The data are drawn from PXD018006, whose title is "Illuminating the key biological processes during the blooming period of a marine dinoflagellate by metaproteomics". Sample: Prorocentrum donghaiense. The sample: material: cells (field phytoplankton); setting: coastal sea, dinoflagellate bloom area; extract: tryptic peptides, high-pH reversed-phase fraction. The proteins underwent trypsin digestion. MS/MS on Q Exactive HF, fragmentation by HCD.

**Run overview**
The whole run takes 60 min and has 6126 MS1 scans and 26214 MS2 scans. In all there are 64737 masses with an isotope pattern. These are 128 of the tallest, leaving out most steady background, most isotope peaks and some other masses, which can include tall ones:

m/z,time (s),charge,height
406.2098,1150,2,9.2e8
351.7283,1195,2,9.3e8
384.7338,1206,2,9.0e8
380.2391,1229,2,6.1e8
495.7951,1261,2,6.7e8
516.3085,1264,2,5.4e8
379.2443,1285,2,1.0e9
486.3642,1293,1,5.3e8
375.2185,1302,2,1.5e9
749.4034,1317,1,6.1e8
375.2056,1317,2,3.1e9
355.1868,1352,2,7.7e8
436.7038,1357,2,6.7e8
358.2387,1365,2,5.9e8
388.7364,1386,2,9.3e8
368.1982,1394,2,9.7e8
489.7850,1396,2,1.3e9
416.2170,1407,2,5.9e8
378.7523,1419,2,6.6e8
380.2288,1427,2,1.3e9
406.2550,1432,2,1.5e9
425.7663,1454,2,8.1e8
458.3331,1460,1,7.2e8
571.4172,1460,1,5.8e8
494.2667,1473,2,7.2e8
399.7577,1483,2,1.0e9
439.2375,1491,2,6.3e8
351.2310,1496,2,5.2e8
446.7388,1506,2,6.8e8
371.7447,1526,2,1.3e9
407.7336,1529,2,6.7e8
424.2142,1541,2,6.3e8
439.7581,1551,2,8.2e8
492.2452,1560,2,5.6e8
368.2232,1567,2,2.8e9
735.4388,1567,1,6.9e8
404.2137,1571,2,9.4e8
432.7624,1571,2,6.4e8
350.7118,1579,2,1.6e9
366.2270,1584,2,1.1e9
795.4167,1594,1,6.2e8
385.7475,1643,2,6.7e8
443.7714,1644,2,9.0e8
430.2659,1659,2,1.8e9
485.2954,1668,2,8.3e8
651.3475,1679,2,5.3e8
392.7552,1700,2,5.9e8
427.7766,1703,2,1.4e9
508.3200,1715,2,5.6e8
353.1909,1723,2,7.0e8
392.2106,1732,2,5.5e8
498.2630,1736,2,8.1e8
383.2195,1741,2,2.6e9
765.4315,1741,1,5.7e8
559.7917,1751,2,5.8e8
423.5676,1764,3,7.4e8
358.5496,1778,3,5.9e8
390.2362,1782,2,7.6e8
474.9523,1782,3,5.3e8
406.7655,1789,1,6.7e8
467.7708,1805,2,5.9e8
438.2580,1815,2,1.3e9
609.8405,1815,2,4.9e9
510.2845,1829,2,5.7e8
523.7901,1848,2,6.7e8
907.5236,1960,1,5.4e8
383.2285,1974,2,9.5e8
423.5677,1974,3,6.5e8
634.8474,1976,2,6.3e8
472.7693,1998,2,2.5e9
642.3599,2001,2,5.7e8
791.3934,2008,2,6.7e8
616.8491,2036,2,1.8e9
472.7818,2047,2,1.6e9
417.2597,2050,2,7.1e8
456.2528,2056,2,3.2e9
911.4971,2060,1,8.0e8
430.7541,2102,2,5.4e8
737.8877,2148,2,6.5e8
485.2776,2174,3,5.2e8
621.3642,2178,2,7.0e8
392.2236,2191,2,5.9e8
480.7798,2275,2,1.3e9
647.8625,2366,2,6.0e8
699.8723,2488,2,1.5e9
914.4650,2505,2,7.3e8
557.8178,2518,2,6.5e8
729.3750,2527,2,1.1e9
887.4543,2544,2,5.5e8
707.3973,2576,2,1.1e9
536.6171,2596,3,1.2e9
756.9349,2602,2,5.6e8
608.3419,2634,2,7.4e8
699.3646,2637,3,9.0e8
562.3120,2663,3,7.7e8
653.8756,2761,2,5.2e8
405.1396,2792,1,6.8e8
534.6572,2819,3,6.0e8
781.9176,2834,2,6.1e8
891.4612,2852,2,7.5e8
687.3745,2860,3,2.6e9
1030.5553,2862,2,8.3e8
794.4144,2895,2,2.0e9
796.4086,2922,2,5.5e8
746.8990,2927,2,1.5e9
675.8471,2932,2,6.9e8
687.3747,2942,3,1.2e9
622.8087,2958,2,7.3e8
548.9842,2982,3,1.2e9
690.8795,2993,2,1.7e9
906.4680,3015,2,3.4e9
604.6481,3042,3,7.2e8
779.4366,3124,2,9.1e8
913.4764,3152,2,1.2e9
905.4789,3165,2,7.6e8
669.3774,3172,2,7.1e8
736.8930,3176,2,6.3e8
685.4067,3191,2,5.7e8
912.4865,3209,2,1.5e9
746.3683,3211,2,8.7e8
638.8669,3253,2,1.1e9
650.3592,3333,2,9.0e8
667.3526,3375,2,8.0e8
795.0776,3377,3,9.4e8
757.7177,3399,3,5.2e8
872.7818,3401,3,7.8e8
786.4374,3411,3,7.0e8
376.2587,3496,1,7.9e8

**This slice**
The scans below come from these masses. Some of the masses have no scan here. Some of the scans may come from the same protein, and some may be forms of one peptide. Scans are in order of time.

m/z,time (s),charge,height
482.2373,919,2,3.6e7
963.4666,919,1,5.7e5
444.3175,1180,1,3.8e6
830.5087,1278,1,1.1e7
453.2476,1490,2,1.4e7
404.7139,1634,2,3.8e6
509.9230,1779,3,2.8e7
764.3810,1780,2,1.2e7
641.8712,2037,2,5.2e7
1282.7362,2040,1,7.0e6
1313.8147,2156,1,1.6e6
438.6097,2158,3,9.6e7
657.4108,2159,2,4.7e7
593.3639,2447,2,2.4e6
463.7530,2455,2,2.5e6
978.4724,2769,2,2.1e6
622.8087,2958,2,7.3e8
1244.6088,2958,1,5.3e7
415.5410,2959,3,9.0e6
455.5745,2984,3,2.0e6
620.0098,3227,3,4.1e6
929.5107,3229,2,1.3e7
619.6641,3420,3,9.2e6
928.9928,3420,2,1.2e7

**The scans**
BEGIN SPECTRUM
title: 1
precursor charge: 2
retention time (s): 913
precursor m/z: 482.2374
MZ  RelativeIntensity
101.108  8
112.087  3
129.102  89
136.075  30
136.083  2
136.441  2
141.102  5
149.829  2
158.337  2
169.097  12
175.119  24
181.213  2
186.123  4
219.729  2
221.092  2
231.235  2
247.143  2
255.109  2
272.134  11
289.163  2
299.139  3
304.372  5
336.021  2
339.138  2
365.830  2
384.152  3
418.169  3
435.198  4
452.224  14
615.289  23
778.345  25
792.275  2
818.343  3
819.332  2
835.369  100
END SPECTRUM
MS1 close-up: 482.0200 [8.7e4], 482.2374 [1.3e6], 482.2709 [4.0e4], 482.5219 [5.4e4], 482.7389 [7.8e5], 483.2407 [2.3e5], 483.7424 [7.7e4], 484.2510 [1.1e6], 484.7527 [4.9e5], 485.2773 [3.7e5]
Peptide call: KGYYYNR, near certain, 99%
From: Uncharacterized protein (PCOR1329_LOCUS10641, A0ABN9QEP6, Prorocentrum cordatum)
Fragment annotation: 175.119 y1; 289.163 y2; 452.224 y3; 615.289 y4; 778.345 y5; 835.369 y6; 186.123 b2; 272.134 y2-17; 435.198 y3-17; 818.343 y6-17; 169.097 b2-17; 101.108 a1; 221.092 int(GY); 384.152 int(GYY); 112.087 imm(R-17); 136.075 imm(Y)

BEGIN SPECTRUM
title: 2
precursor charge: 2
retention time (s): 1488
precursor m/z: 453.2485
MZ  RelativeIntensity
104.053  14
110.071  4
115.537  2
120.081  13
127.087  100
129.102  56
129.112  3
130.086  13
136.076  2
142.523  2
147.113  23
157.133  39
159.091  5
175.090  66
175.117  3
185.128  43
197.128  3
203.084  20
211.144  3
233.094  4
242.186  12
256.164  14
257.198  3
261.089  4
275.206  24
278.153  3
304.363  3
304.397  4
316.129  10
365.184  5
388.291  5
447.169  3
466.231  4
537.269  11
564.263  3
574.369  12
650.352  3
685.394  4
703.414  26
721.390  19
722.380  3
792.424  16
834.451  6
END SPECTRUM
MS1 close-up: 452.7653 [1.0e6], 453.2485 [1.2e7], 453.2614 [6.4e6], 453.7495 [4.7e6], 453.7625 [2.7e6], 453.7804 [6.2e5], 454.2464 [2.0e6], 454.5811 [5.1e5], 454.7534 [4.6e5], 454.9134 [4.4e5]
Peptide call: AMEWLKK, near certain, 98%
From: Translation elongation factor EFTs/EF1B dimerisation domain-containing protein (PCOR1329_LOCUS85553, A0ABN9YG12, Prorocentrum cordatum)
Fragment annotation: 147.113 y1; 275.206 y2; 388.291 y3; 574.369 y4; 703.414 y5; 834.451 y6; 203.084 b2; 129.102 y1-18; 130.086 y1-17; 257.198 y2-18; 685.394 y5-18; 175.090 a2; 447.169 int(MEW); 104.053 imm(M); 159.091 imm(W)

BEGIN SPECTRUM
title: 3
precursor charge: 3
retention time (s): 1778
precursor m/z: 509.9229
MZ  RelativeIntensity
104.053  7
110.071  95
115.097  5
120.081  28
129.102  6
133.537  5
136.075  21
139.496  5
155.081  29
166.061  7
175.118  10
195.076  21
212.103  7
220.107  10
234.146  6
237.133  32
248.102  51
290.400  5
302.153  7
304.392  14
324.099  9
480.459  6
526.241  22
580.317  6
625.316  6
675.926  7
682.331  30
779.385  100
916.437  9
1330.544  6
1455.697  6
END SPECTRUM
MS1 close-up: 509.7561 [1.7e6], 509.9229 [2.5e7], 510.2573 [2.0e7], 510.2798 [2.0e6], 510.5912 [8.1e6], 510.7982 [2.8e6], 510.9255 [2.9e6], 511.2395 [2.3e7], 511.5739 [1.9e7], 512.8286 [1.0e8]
Peptide call: NPGMIVHPGVMYGR, near certain, 99%
From: Opine dehydrogenase domain-containing protein (PCOR1329_LOCUS60949, A0ABN9VVY6, Prorocentrum cordatum)
Fragment annotation: 175.118 y1; 526.241 y4; 625.316 y5; 682.331 y6; 779.385 y7; 916.437 y8; 212.103 b2; 195.076 b2-17; 155.081 int(PG); 237.133 int(VH); 302.153 int(GMI); 104.053 imm(M); 110.071 imm(H); 136.075 imm(Y)

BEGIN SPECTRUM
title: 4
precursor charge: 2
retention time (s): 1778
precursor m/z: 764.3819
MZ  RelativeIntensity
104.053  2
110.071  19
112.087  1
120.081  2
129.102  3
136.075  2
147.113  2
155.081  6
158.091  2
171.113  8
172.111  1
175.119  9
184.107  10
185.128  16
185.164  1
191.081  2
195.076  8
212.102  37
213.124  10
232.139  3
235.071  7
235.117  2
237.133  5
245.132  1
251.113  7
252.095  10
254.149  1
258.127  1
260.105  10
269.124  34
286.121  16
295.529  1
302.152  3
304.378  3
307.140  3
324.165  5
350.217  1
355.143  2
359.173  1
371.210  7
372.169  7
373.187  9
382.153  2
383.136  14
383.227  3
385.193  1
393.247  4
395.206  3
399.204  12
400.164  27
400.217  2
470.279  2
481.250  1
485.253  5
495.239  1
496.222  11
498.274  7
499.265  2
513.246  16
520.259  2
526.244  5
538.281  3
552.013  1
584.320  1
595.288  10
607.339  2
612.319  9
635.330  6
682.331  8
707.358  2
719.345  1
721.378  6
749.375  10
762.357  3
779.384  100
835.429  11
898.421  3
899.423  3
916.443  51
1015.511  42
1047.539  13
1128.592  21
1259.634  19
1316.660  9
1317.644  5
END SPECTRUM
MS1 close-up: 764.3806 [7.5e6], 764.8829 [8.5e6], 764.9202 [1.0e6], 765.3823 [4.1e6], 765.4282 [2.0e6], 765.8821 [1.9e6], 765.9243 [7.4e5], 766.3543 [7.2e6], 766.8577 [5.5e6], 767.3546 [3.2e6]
The same neutral mass as scan 3, in a different charge state and at about the same time. Recurring here: scan 3's b2, y1, y4, y6, y7 and y8.
Peptide call: NPGMIVHPGVMYGR, near certain, 99%
From: Opine dehydrogenase domain-containing protein (PCOR1329_LOCUS60949, A0ABN9VVY6, Prorocentrum cordatum)
Fragment annotation: 175.119 y1; 232.139 y2; 395.206 y3; 526.244 y4; 682.331 y6; 779.384 y7; 916.443 y8; 1015.511 y9; 1128.592 y10; 1259.634 y11; 1316.660 y12; 707.358 y13(2+); 212.102 b2; 269.124 b3; 400.164 b4; 513.246 b5; 612.319 b6; 749.375 b7; 158.091 y1-17; 762.357 y7-17; 899.423 y8-17; 195.076 b2-17; 251.113 b3-18; 252.095 b3-17; 382.153 b4-18; 383.136 b4-17; 495.239 b5-18; 496.222 b5-17; 595.288 b6-17; 184.107 a2; 372.169 a4; 485.253 a5; 584.320 a6; 721.378 a7; 155.081 int(PG); 235.117 int(HP); 237.133 int(VH); 245.132 int(MI); 254.149 int(PGV); 286.121 int(PGM); 302.152 int(GMI); 350.217 int(IVH); 399.204 int(PGMI); 498.274 int(PGMIV); 635.330 int(PGMIVH); 104.053 imm(M); 110.071 imm(H); 112.087 imm(R-17); 136.075 imm(Y)

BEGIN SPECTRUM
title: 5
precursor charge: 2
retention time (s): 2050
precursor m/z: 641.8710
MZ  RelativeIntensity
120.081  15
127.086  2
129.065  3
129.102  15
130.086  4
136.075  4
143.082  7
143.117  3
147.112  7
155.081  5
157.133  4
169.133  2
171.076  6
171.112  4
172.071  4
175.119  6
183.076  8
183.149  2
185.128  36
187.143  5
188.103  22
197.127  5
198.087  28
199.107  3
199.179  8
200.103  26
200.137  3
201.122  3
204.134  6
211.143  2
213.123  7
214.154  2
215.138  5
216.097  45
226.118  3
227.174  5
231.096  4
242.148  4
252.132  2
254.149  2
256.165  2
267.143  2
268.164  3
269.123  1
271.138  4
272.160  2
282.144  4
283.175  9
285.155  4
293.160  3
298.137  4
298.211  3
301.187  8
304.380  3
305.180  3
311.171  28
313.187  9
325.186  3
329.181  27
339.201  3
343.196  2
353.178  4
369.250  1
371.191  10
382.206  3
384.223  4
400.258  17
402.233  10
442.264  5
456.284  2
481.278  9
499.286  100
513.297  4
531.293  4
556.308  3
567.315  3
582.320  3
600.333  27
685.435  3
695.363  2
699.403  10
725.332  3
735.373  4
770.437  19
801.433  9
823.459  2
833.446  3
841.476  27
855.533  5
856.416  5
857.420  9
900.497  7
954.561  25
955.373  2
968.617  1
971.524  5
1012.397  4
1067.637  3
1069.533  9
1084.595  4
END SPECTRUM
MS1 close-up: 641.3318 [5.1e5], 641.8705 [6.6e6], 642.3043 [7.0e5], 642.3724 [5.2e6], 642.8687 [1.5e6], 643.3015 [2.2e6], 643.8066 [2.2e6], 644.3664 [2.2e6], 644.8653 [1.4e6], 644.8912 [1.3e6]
Peptide call: NTILAAVTPPSAK, near certain, 99%
From: Opine dehydrogenase domain-containing protein (PCOR1329_LOCUS60949, A0ABN9VVY6, Prorocentrum cordatum)
Fragment annotation: 147.112 y1; 305.180 y3; 402.233 y4; 499.286 y5; 600.333 y6; 699.403 y7; 770.437 y8; 841.476 y9; 954.561 y10; 1067.637 y11; 216.097 b2; 329.181 b3; 442.264 b4; 513.297 b5; 129.102 y1-18; 130.086 y1-17; 200.137 y2-18; 201.122 y2-17; 384.223 y4-18; 481.278 y5-18; 582.320 y6-18; 823.459 y9-18; 198.087 b2-18; 311.171 b3-18; 567.315 b6-17; 188.103 a2; 301.187 a3; 143.082 int(AA); 143.117 int(AV-28); 157.133 int(LA-28); 171.112 int(AV); 185.128 int(LA); 187.143 int(TI-28); 197.127 int(TI-18); 199.107 int(TP); 199.179 int(IL-28); 215.138 int(TI); 227.174 int(IL); 242.148 int(AAV); 254.149 int(AVT-18); 256.165 int(LAA); 272.160 int(AVT); 282.144 int(PPS); 298.211 int(ILA); 343.196 int(AAVT); 353.178 int(PPSA); 369.250 int(ILAA)

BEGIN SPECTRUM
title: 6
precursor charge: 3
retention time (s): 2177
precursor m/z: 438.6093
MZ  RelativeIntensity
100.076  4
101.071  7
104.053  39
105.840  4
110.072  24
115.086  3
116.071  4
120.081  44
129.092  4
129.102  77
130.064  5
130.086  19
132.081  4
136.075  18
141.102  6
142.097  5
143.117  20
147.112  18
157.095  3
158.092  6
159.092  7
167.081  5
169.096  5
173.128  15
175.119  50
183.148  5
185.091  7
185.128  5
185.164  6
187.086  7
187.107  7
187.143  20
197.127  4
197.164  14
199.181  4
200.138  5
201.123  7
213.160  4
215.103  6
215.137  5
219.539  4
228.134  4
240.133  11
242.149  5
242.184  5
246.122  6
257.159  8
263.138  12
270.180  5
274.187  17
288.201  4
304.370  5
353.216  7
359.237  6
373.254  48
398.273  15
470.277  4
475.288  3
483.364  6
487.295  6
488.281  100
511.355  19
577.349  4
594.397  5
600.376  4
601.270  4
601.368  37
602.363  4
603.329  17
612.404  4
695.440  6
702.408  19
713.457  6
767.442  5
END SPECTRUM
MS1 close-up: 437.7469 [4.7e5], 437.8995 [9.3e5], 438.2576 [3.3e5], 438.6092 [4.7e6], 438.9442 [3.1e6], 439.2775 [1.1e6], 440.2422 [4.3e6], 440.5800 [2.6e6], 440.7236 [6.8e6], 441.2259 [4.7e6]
Peptide call: KIIGVTTLDVVR, near certain, 99%
From: malate dehydrogenase (PCOR1329_LOCUS72542, A0ABN9X511, Prorocentrum cordatum)
Fragment annotation: 175.119 y1; 274.187 y2; 373.254 y3; 488.281 y4; 601.368 y5; 702.408 y6; 242.184 b2; 511.355 b5; 612.404 b6; 713.457 b7; 158.092 y1-17; 257.159 y2-17; 470.277 y4-18; 594.397 b6-18; 695.440 b7-18; 483.364 a5; 270.180 int(IGV)

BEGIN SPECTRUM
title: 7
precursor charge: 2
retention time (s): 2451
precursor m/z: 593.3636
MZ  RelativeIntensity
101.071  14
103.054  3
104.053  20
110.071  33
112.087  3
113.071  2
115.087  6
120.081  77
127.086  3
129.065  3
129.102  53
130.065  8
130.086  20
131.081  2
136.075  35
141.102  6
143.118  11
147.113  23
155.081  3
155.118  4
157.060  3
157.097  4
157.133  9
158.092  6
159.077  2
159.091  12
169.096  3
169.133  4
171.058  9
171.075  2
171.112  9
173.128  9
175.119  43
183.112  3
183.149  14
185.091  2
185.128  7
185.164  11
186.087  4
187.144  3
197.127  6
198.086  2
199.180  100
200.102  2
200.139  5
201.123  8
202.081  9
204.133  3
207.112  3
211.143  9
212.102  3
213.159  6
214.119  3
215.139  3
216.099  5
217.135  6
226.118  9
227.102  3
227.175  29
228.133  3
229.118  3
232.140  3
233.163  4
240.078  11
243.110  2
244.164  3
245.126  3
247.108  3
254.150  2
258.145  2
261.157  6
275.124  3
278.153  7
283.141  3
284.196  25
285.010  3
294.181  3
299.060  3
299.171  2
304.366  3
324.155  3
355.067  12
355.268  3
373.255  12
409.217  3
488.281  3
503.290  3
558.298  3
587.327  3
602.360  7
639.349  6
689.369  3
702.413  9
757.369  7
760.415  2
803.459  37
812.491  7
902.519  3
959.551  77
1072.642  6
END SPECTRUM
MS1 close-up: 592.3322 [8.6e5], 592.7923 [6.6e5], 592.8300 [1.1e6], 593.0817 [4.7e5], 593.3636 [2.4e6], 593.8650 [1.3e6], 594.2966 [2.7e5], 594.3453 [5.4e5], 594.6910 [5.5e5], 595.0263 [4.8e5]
Compared with scan 6, this peptide measures about 128.09 Da lighter. Shared peaks include that scan's y1, y3, y4 and y6.
Peptide call: IIGVTTLDVVR, near certain, 99%
From: malate dehydrogenase (PCOR1329_LOCUS72542, A0ABN9X511, Prorocentrum cordatum)
Fragment annotation: 175.119 y1; 373.255 y3; 488.281 y4; 702.413 y6; 803.459 y7; 959.551 y9; 1072.642 y10; 227.175 b2; 284.196 b3; 158.092 y1-17; 199.180 a2; 258.145 int(GVT); 112.087 imm(R-17)

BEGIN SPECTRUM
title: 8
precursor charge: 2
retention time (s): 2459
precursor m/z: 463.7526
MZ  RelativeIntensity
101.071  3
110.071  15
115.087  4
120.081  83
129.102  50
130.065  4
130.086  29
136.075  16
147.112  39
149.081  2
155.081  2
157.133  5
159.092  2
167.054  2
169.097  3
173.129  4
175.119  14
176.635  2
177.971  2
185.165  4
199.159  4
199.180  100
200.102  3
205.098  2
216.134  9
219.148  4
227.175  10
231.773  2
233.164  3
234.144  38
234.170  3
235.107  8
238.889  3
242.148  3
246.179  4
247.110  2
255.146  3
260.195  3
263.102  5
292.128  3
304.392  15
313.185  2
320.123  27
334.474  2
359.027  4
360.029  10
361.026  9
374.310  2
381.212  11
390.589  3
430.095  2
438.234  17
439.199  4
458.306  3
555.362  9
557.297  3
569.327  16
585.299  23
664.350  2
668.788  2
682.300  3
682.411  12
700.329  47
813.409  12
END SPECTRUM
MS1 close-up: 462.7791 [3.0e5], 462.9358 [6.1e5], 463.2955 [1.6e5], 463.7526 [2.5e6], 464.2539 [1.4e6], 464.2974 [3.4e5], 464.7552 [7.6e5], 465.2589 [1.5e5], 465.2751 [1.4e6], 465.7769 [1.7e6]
Peptide call: LIDFGFSK, near certain, 99%
From: Calmodulin (PCOR1329_LOCUS19480, A0ABN9RC50, Prorocentrum cordatum)
Fragment annotation: 147.112 y1; 234.144 y2; 381.212 y3; 438.234 y4; 585.299 y5; 700.329 y6; 813.409 y7; 227.175 b2; 129.102 y1-18; 130.086 y1-17; 216.134 y2-18; 199.180 a2; 205.098 int(FG); 235.107 int(FS); 263.102 int(DF); 292.128 int(GFS); 320.123 int(DFG); 439.199 int(FGFS); 120.081 imm(F)

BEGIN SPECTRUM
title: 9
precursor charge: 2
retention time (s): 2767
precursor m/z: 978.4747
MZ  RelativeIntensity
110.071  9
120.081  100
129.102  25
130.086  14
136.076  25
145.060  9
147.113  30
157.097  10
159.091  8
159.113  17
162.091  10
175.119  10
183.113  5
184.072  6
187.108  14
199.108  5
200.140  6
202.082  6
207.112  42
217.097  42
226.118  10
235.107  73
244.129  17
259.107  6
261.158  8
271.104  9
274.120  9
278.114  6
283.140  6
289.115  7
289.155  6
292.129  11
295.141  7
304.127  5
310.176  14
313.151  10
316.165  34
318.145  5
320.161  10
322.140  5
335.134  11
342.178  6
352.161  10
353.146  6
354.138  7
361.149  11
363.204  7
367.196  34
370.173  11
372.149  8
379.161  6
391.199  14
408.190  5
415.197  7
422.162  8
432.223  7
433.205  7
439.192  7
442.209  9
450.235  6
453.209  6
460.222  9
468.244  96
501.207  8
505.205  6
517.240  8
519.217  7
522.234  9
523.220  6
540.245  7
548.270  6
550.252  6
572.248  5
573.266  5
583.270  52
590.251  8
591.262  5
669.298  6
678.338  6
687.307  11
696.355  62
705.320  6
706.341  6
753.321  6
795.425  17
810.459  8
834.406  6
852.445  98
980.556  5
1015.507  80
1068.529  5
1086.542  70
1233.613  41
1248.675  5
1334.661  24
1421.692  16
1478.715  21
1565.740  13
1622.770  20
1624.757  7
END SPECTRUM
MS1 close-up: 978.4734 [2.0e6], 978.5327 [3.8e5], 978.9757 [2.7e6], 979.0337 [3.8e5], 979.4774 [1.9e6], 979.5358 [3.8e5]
Peptide call: FSVGSGSTFAYGVLDTGYK, near certain, 99%
From: Proteasome subunit beta (PCOR1329_LOCUS69665, A0ABN9WQM9, Prorocentrum cordatum)
Fragment annotation: 147.113 y1; 310.176 y2; 367.196 y3; 468.244 y4; 583.270 y5; 696.355 y6; 795.425 y7; 852.445 y8; 1015.507 y9; 1086.542 y10; 1233.613 y11; 1334.661 y12; 1421.692 y13; 1478.715 y14; 1565.740 y15; 1622.770 y16; 235.107 b2; 391.199 b4; 129.102 y1-18; 130.086 y1-17; 450.235 y4-18; 678.338 y6-18; 1068.529 y10-18; 217.097 b2-18; 316.165 b3-18; 460.222 b5-18; 517.240 b6-18; 705.320 b8-18; 207.112 a2; 363.204 a4; 145.060 int(GS); 157.097 int(VG); 159.113 int(SV-28); 184.072 int(GSG-18); 187.108 int(SV); 202.082 int(GSG); 226.118 int(SVG-18); 244.129 int(SVG); 289.115 int(GSGS); 292.129 int(AYG); 304.127 int(TGY-18); 320.161 int(TFA); 322.140 int(TGY); 120.081 imm(F); 136.076 imm(Y)

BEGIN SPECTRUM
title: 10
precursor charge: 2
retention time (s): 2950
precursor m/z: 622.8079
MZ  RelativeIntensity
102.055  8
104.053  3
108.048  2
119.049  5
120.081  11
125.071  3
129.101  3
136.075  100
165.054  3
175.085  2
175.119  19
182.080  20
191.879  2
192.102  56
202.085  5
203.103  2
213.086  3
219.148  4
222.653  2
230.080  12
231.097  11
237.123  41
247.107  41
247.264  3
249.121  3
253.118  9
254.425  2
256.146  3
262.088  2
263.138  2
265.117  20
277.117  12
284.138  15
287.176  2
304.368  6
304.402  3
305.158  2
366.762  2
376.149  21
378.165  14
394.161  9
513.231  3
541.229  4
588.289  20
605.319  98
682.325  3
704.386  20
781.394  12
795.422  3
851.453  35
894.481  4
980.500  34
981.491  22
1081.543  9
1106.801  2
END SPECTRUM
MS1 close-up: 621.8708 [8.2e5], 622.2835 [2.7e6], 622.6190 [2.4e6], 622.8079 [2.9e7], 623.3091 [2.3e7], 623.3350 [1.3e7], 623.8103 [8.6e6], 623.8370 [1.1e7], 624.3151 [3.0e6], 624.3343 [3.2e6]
Peptide call: YTEFVPWFR, near certain, 99%
From: PARP (PCOR1329_LOCUS49169, A0ABN9ULB0, Prorocentrum cordatum)
Fragment annotation: 175.119 y1; 605.319 y4; 704.386 y5; 851.453 y6; 980.500 y7; 1081.543 y8; 265.117 b2; 394.161 b3; 541.229 b4; 305.158 y2-17; 588.289 y4-17; 247.107 b2-18; 376.149 b3-18; 237.123 a2; 513.231 a4; 203.103 int(TE-28); 213.086 int(TE-18); 231.097 int(TE); 249.121 int(EF-28); 256.146 int(PW-28); 277.117 int(EF); 284.138 int(PW); 378.165 int(TEF); 102.055 imm(E); 120.081 imm(F); 136.075 imm(Y)

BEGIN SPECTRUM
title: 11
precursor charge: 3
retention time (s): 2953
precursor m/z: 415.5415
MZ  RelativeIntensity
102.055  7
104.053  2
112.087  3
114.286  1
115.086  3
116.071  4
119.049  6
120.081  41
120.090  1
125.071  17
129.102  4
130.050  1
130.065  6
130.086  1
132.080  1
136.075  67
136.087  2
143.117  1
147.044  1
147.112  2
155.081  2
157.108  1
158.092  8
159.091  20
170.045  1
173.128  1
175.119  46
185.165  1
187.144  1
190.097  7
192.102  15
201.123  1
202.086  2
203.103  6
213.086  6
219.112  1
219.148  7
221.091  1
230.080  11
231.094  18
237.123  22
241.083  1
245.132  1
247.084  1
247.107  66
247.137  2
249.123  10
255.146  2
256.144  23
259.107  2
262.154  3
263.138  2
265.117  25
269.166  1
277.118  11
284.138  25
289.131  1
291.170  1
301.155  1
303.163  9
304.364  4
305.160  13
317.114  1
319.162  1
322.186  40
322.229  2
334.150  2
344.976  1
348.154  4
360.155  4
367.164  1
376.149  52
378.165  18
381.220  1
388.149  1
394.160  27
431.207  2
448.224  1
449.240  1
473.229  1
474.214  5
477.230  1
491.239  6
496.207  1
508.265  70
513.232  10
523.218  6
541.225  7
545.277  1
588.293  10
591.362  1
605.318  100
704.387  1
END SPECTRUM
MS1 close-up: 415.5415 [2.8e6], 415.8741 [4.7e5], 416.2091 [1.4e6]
Same neutral mass as scan 10, in a different charge state and at about the same time. The peaks in common include scan 10's b2, b3, b4, y1, y4 and y5.
Peptide call: YTEFVPWFR, near certain, 99%
From: PARP (PCOR1329_LOCUS49169, A0ABN9ULB0, Prorocentrum cordatum)
Fragment annotation: 175.119 y1; 322.186 y2; 508.265 y3; 605.318 y4; 303.163 y4(2+); 704.387 y5; 265.117 b2; 394.160 b3; 541.225 b4; 157.108 y1-18; 158.092 y1-17; 305.160 y2-17; 491.239 y3-17; 588.293 y4-17; 247.107 b2-18; 376.149 b3-18; 523.218 b4-18; 237.123 a2; 513.232 a4; 249.123 int(EF-28); 256.144 int(PW-28); 259.107 int(EF-18); 277.118 int(EF); 284.138 int(PW); 360.155 int(TEF-18); 378.165 int(TEF); 431.207 int(PWF); 477.230 int(TEFV); 102.055 imm(E); 112.087 imm(R-17); 120.081 imm(F); 136.075 imm(Y); 159.091 imm(W)

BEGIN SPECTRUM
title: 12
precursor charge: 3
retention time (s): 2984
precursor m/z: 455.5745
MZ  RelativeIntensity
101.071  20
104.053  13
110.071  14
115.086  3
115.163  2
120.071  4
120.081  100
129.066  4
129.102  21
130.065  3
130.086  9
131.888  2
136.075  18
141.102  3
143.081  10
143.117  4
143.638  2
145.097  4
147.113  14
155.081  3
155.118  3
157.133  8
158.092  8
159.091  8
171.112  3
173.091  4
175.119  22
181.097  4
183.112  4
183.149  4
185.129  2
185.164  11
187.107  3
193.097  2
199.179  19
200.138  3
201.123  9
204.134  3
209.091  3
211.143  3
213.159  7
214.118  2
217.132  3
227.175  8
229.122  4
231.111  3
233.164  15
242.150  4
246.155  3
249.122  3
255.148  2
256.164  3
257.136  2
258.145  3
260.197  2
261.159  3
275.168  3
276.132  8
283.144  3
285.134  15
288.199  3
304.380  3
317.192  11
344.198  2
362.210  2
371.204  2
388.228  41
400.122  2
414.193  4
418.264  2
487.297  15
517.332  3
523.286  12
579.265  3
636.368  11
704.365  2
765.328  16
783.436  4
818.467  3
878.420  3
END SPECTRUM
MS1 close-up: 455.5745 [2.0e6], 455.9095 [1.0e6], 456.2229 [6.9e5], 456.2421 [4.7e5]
Peptide call: HFFFADLVAAAR, near certain, 98%
From: RING-type domain-containing protein (PCOR1329_LOCUS79338, A0ABN9XS90, Prorocentrum cordatum)
Fragment annotation: 175.119 y1; 246.155 y2; 317.192 y3; 388.228 y4; 487.297 y5; 285.134 b2; 579.265 b4; 765.328 b6; 878.420 b7; 158.092 y1-17; 371.204 y4-17; 414.193 b3-18; 257.136 a2; 115.086 int(AA-28); 143.081 int(AA); 143.117 int(VA-28); 171.112 int(VA); 185.164 int(LV-28); 213.159 int(LV); 214.118 int(AAA); 242.150 int(VAA); 110.071 imm(H); 120.081 imm(F)

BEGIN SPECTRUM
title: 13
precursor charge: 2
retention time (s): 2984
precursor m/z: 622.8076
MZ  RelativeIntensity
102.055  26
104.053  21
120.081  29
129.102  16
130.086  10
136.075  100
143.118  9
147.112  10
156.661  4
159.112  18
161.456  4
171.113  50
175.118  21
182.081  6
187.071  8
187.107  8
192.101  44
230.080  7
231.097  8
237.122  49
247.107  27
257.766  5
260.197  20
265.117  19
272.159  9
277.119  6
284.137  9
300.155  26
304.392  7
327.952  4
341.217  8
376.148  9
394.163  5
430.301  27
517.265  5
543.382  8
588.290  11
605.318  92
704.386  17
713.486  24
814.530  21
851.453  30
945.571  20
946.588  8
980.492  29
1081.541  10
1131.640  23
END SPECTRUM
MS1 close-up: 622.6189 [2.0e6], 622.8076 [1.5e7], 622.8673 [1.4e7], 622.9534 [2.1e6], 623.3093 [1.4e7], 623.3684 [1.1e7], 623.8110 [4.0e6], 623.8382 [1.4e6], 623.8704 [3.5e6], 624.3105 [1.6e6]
The same precursor as scan 10. The peaks in common include scan 10's b2, b3, y1, y4, y5, y6, y7 and y8.
Peptide call: YTEFVPWFR, near certain, 99%
From: PARP (PCOR1329_LOCUS49169, A0ABN9ULB0, Prorocentrum cordatum)
Fragment annotation: 175.118 y1; 605.318 y4; 704.386 y5; 851.453 y6; 980.492 y7; 1081.541 y8; 265.117 b2; 394.163 b3; 588.290 y4-17; 247.107 b2-18; 376.148 b3-18; 237.122 a2; 231.097 int(TE); 277.119 int(EF); 284.137 int(PW); 102.055 imm(E); 120.081 imm(F); 136.075 imm(Y)

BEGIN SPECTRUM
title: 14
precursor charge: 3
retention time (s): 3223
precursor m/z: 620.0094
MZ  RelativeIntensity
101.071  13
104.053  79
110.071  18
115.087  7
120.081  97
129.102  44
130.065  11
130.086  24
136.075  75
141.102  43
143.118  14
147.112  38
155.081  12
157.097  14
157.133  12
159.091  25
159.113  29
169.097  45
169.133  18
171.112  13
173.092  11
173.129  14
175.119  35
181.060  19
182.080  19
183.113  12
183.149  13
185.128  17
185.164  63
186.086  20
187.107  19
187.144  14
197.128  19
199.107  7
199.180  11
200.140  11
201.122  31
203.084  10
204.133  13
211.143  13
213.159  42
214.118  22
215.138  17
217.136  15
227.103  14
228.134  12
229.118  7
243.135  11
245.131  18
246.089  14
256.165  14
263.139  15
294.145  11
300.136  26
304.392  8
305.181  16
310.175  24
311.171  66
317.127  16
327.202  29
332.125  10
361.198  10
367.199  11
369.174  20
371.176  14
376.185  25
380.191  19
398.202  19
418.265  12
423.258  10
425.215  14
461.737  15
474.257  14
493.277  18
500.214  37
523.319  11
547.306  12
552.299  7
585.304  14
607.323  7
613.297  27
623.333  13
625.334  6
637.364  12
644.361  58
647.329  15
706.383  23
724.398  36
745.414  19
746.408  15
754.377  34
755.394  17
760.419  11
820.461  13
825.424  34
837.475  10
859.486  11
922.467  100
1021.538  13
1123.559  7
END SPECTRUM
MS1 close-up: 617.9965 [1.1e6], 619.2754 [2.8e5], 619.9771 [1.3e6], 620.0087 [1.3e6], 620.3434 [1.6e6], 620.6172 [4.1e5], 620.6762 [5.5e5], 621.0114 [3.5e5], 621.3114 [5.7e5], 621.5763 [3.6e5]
Peptide call: IVNPVNSIVPAMAELYK, near certain, 99%
From: malate dehydrogenase (PCOR1329_LOCUS72542, A0ABN9X511, Prorocentrum cordatum)
Fragment annotation: 147.112 y1; 310.175 y2; 423.258 y3; 552.299 y4; 623.333 y5; 754.377 y6; 825.424 y7; 922.467 y8; 461.737 y8(2+); 1021.538 y9; 213.159 b2; 327.202 b3; 523.319 b5; 637.364 b6; 724.398 b7; 837.475 b8; 129.102 y1-18; 130.086 y1-17; 369.174 y6-17(2+); 706.383 b7-18; 820.461 b8-17; 185.164 a2; 300.136 int(PAM); 311.171 int(VNP); 332.125 int(MAE); 371.176 int(PAMA); 398.202 int(PVNS); 425.215 int(NPVN); 500.214 int(PAMAE); 613.297 int(PAMAEL); 104.053 imm(M); 136.075 imm(Y)

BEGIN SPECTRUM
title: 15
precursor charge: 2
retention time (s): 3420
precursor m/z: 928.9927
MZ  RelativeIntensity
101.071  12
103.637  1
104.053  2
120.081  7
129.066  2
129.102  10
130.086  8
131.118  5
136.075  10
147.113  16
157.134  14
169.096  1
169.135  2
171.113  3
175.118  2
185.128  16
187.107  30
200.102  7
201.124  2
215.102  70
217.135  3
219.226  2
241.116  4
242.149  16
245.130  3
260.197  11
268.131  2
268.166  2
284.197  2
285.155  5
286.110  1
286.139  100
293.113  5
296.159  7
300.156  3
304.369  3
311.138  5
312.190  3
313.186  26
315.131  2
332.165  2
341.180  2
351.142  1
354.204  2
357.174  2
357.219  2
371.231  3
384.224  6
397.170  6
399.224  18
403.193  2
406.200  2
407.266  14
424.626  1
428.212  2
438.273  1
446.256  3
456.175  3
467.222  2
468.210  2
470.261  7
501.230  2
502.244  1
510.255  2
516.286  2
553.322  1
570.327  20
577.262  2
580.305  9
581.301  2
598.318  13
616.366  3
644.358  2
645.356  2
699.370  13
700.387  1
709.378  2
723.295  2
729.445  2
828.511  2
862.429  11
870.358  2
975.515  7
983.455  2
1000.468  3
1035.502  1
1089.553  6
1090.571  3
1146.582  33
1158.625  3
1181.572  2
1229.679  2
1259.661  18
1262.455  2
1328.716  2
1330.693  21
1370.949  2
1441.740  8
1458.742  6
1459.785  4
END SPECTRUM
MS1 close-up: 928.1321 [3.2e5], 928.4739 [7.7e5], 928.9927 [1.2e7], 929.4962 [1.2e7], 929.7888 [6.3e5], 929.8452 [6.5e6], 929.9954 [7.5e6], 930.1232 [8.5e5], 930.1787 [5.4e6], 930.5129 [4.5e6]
Peptide call: DVALQALGNLYEYFLK, near certain, 99%
From: threonine synthase (PCOR1329_LOCUS73761, A0ABN9X9D0, Prorocentrum cordatum)
Fragment annotation: 147.113 y1; 260.197 y2; 407.266 y3; 570.327 y4; 699.370 y5; 862.429 y6; 975.515 y7; 1089.553 y8; 1146.582 y9; 1259.661 y10; 1330.693 y11; 215.102 b2; 286.139 b3; 399.224 b4; 598.318 b6; 129.102 y1-18; 130.086 y1-17; 1441.740 y12-17; 268.131 b3-18; 510.255 b5-17; 580.305 b6-18; 187.107 a2; 371.231 a4; 157.134 int(AL-28); 171.113 int(VA); 185.128 int(AL); 200.102 int(QA); 242.149 int(LQ); 284.197 int(VAL); 285.155 int(LGN); 293.113 int(YE); 311.138 int(YF); 313.186 int(ALQ); 384.224 int(ALQA); 456.175 int(YEY); 101.071 imm(Q); 120.081 imm(F); 136.075 imm(Y)

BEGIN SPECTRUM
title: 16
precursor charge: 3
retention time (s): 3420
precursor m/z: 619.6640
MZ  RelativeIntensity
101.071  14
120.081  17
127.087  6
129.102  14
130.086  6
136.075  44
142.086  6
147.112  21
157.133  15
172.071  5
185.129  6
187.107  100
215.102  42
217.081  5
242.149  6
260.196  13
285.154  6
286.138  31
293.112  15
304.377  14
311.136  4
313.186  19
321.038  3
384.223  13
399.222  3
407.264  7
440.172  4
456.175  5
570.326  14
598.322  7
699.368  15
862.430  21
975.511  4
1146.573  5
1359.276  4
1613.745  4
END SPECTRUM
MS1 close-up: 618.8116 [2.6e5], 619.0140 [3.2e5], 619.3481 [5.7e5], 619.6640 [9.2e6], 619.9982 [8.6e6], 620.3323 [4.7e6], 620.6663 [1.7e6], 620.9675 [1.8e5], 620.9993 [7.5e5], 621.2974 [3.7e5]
Same neutral mass as scan 15, in a different charge state and at about the same time. Recurring here: scan 15's y1, y2, y3, y4, y5, y6, y7 and y9.
Peptide call: DVALQALGNLYEYFLK, near certain, 99%
From: threonine synthase (PCOR1329_LOCUS73761, A0ABN9X9D0, Prorocentrum cordatum)
Fragment annotation: 147.112 y1; 260.196 y2; 407.264 y3; 570.326 y4; 699.368 y5; 862.430 y6; 975.511 y7; 1146.573 y9; 215.102 b2; 286.138 b3; 399.222 b4; 598.322 b6; 129.102 y1-18; 130.086 y1-17; 187.107 a2; 157.133 int(AL-28); 172.071 int(GN); 185.129 int(AL); 242.149 int(LQ); 285.154 int(LGN); 293.112 int(YE); 311.136 int(YF); 313.186 int(ALQ); 384.223 int(ALQA); 456.175 int(YEY); 101.071 imm(Q); 120.081 imm(F); 136.075 imm(Y)

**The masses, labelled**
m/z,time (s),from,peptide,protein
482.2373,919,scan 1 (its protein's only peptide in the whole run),KGYYYNR,Uncharacterized protein (A0ABN9QEP6) (rests on one peptide)
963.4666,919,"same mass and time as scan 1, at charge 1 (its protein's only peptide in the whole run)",KGYYYNR,Uncharacterized protein (A0ABN9QEP6) (rests on one peptide)
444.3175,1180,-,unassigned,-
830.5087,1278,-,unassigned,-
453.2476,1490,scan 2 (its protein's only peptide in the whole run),AMEWLKK,Translation elongation factor EFTs/EF1B dimerisation domain-containing protein (A0ABN9YG12) (rests on one peptide)
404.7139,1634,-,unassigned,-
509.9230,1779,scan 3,NPGMIVHPGVMYGR,Opine dehydrogenase domain-containing protein (A0ABN9VVY6)
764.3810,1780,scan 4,NPGMIVHPGVMYGR,Opine dehydrogenase domain-containing protein (A0ABN9VVY6)
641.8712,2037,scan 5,NTILAAVTPPSAK,Opine dehydrogenase domain-containing protein (A0ABN9VVY6)
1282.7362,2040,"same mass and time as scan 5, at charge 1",NTILAAVTPPSAK,Opine dehydrogenase domain-containing protein (A0ABN9VVY6)
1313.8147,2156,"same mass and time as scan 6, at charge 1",KIIGVTTLDVVR,malate dehydrogenase (A0ABN9X511)
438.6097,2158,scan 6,KIIGVTTLDVVR,malate dehydrogenase (A0ABN9X511)
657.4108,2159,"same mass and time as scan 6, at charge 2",KIIGVTTLDVVR,malate dehydrogenase (A0ABN9X511)
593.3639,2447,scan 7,IIGVTTLDVVR,malate dehydrogenase (A0ABN9X511)
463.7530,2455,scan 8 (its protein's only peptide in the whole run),LIDFGFSK,Calmodulin (A0ABN9RC50) (rests on one peptide)
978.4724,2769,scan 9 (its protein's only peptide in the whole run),FSVGSGSTFAYGVLDTGYK,Proteasome subunit beta (A0ABN9WQM9) (rests on one peptide)
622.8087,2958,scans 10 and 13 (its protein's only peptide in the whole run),YTEFVPWFR,PARP (A0ABN9ULB0) (rests on one peptide)
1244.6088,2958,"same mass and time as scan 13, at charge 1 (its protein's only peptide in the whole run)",YTEFVPWFR,PARP (A0ABN9ULB0) (rests on one peptide)
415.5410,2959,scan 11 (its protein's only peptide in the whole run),YTEFVPWFR,PARP (A0ABN9ULB0) (rests on one peptide)
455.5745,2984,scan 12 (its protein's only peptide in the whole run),HFFFADLVAAAR,RING-type domain-containing protein (A0ABN9XS90) (rests on one peptide)
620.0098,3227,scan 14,IVNPVNSIVPAMAELYK,malate dehydrogenase (A0ABN9X511)
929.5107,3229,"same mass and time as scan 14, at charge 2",IVNPVNSIVPAMAELYK,malate dehydrogenase (A0ABN9X511)
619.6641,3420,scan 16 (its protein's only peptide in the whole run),DVALQALGNLYEYFLK,threonine synthase (A0ABN9X9D0) (rests on one peptide)
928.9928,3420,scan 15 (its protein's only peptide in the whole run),DVALQALGNLYEYFLK,threonine synthase (A0ABN9X9D0) (rests on one peptide)

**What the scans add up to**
- Scans 3, 4 and 5: 2 peptides of Opine dehydrogenase domain-containing protein (PCOR1329_LOCUS60949, A0ABN9VVY6, Prorocentrum cordatum). These scans cover residues 163-175 and 205-218 of its 418 residues.
- Scans 6, 7 and 14: 3 peptides of malate dehydrogenase (PCOR1329_LOCUS72542, A0ABN9X511, Prorocentrum cordatum). These scans cover residues 235-251 and 259-270 of its 433 residues.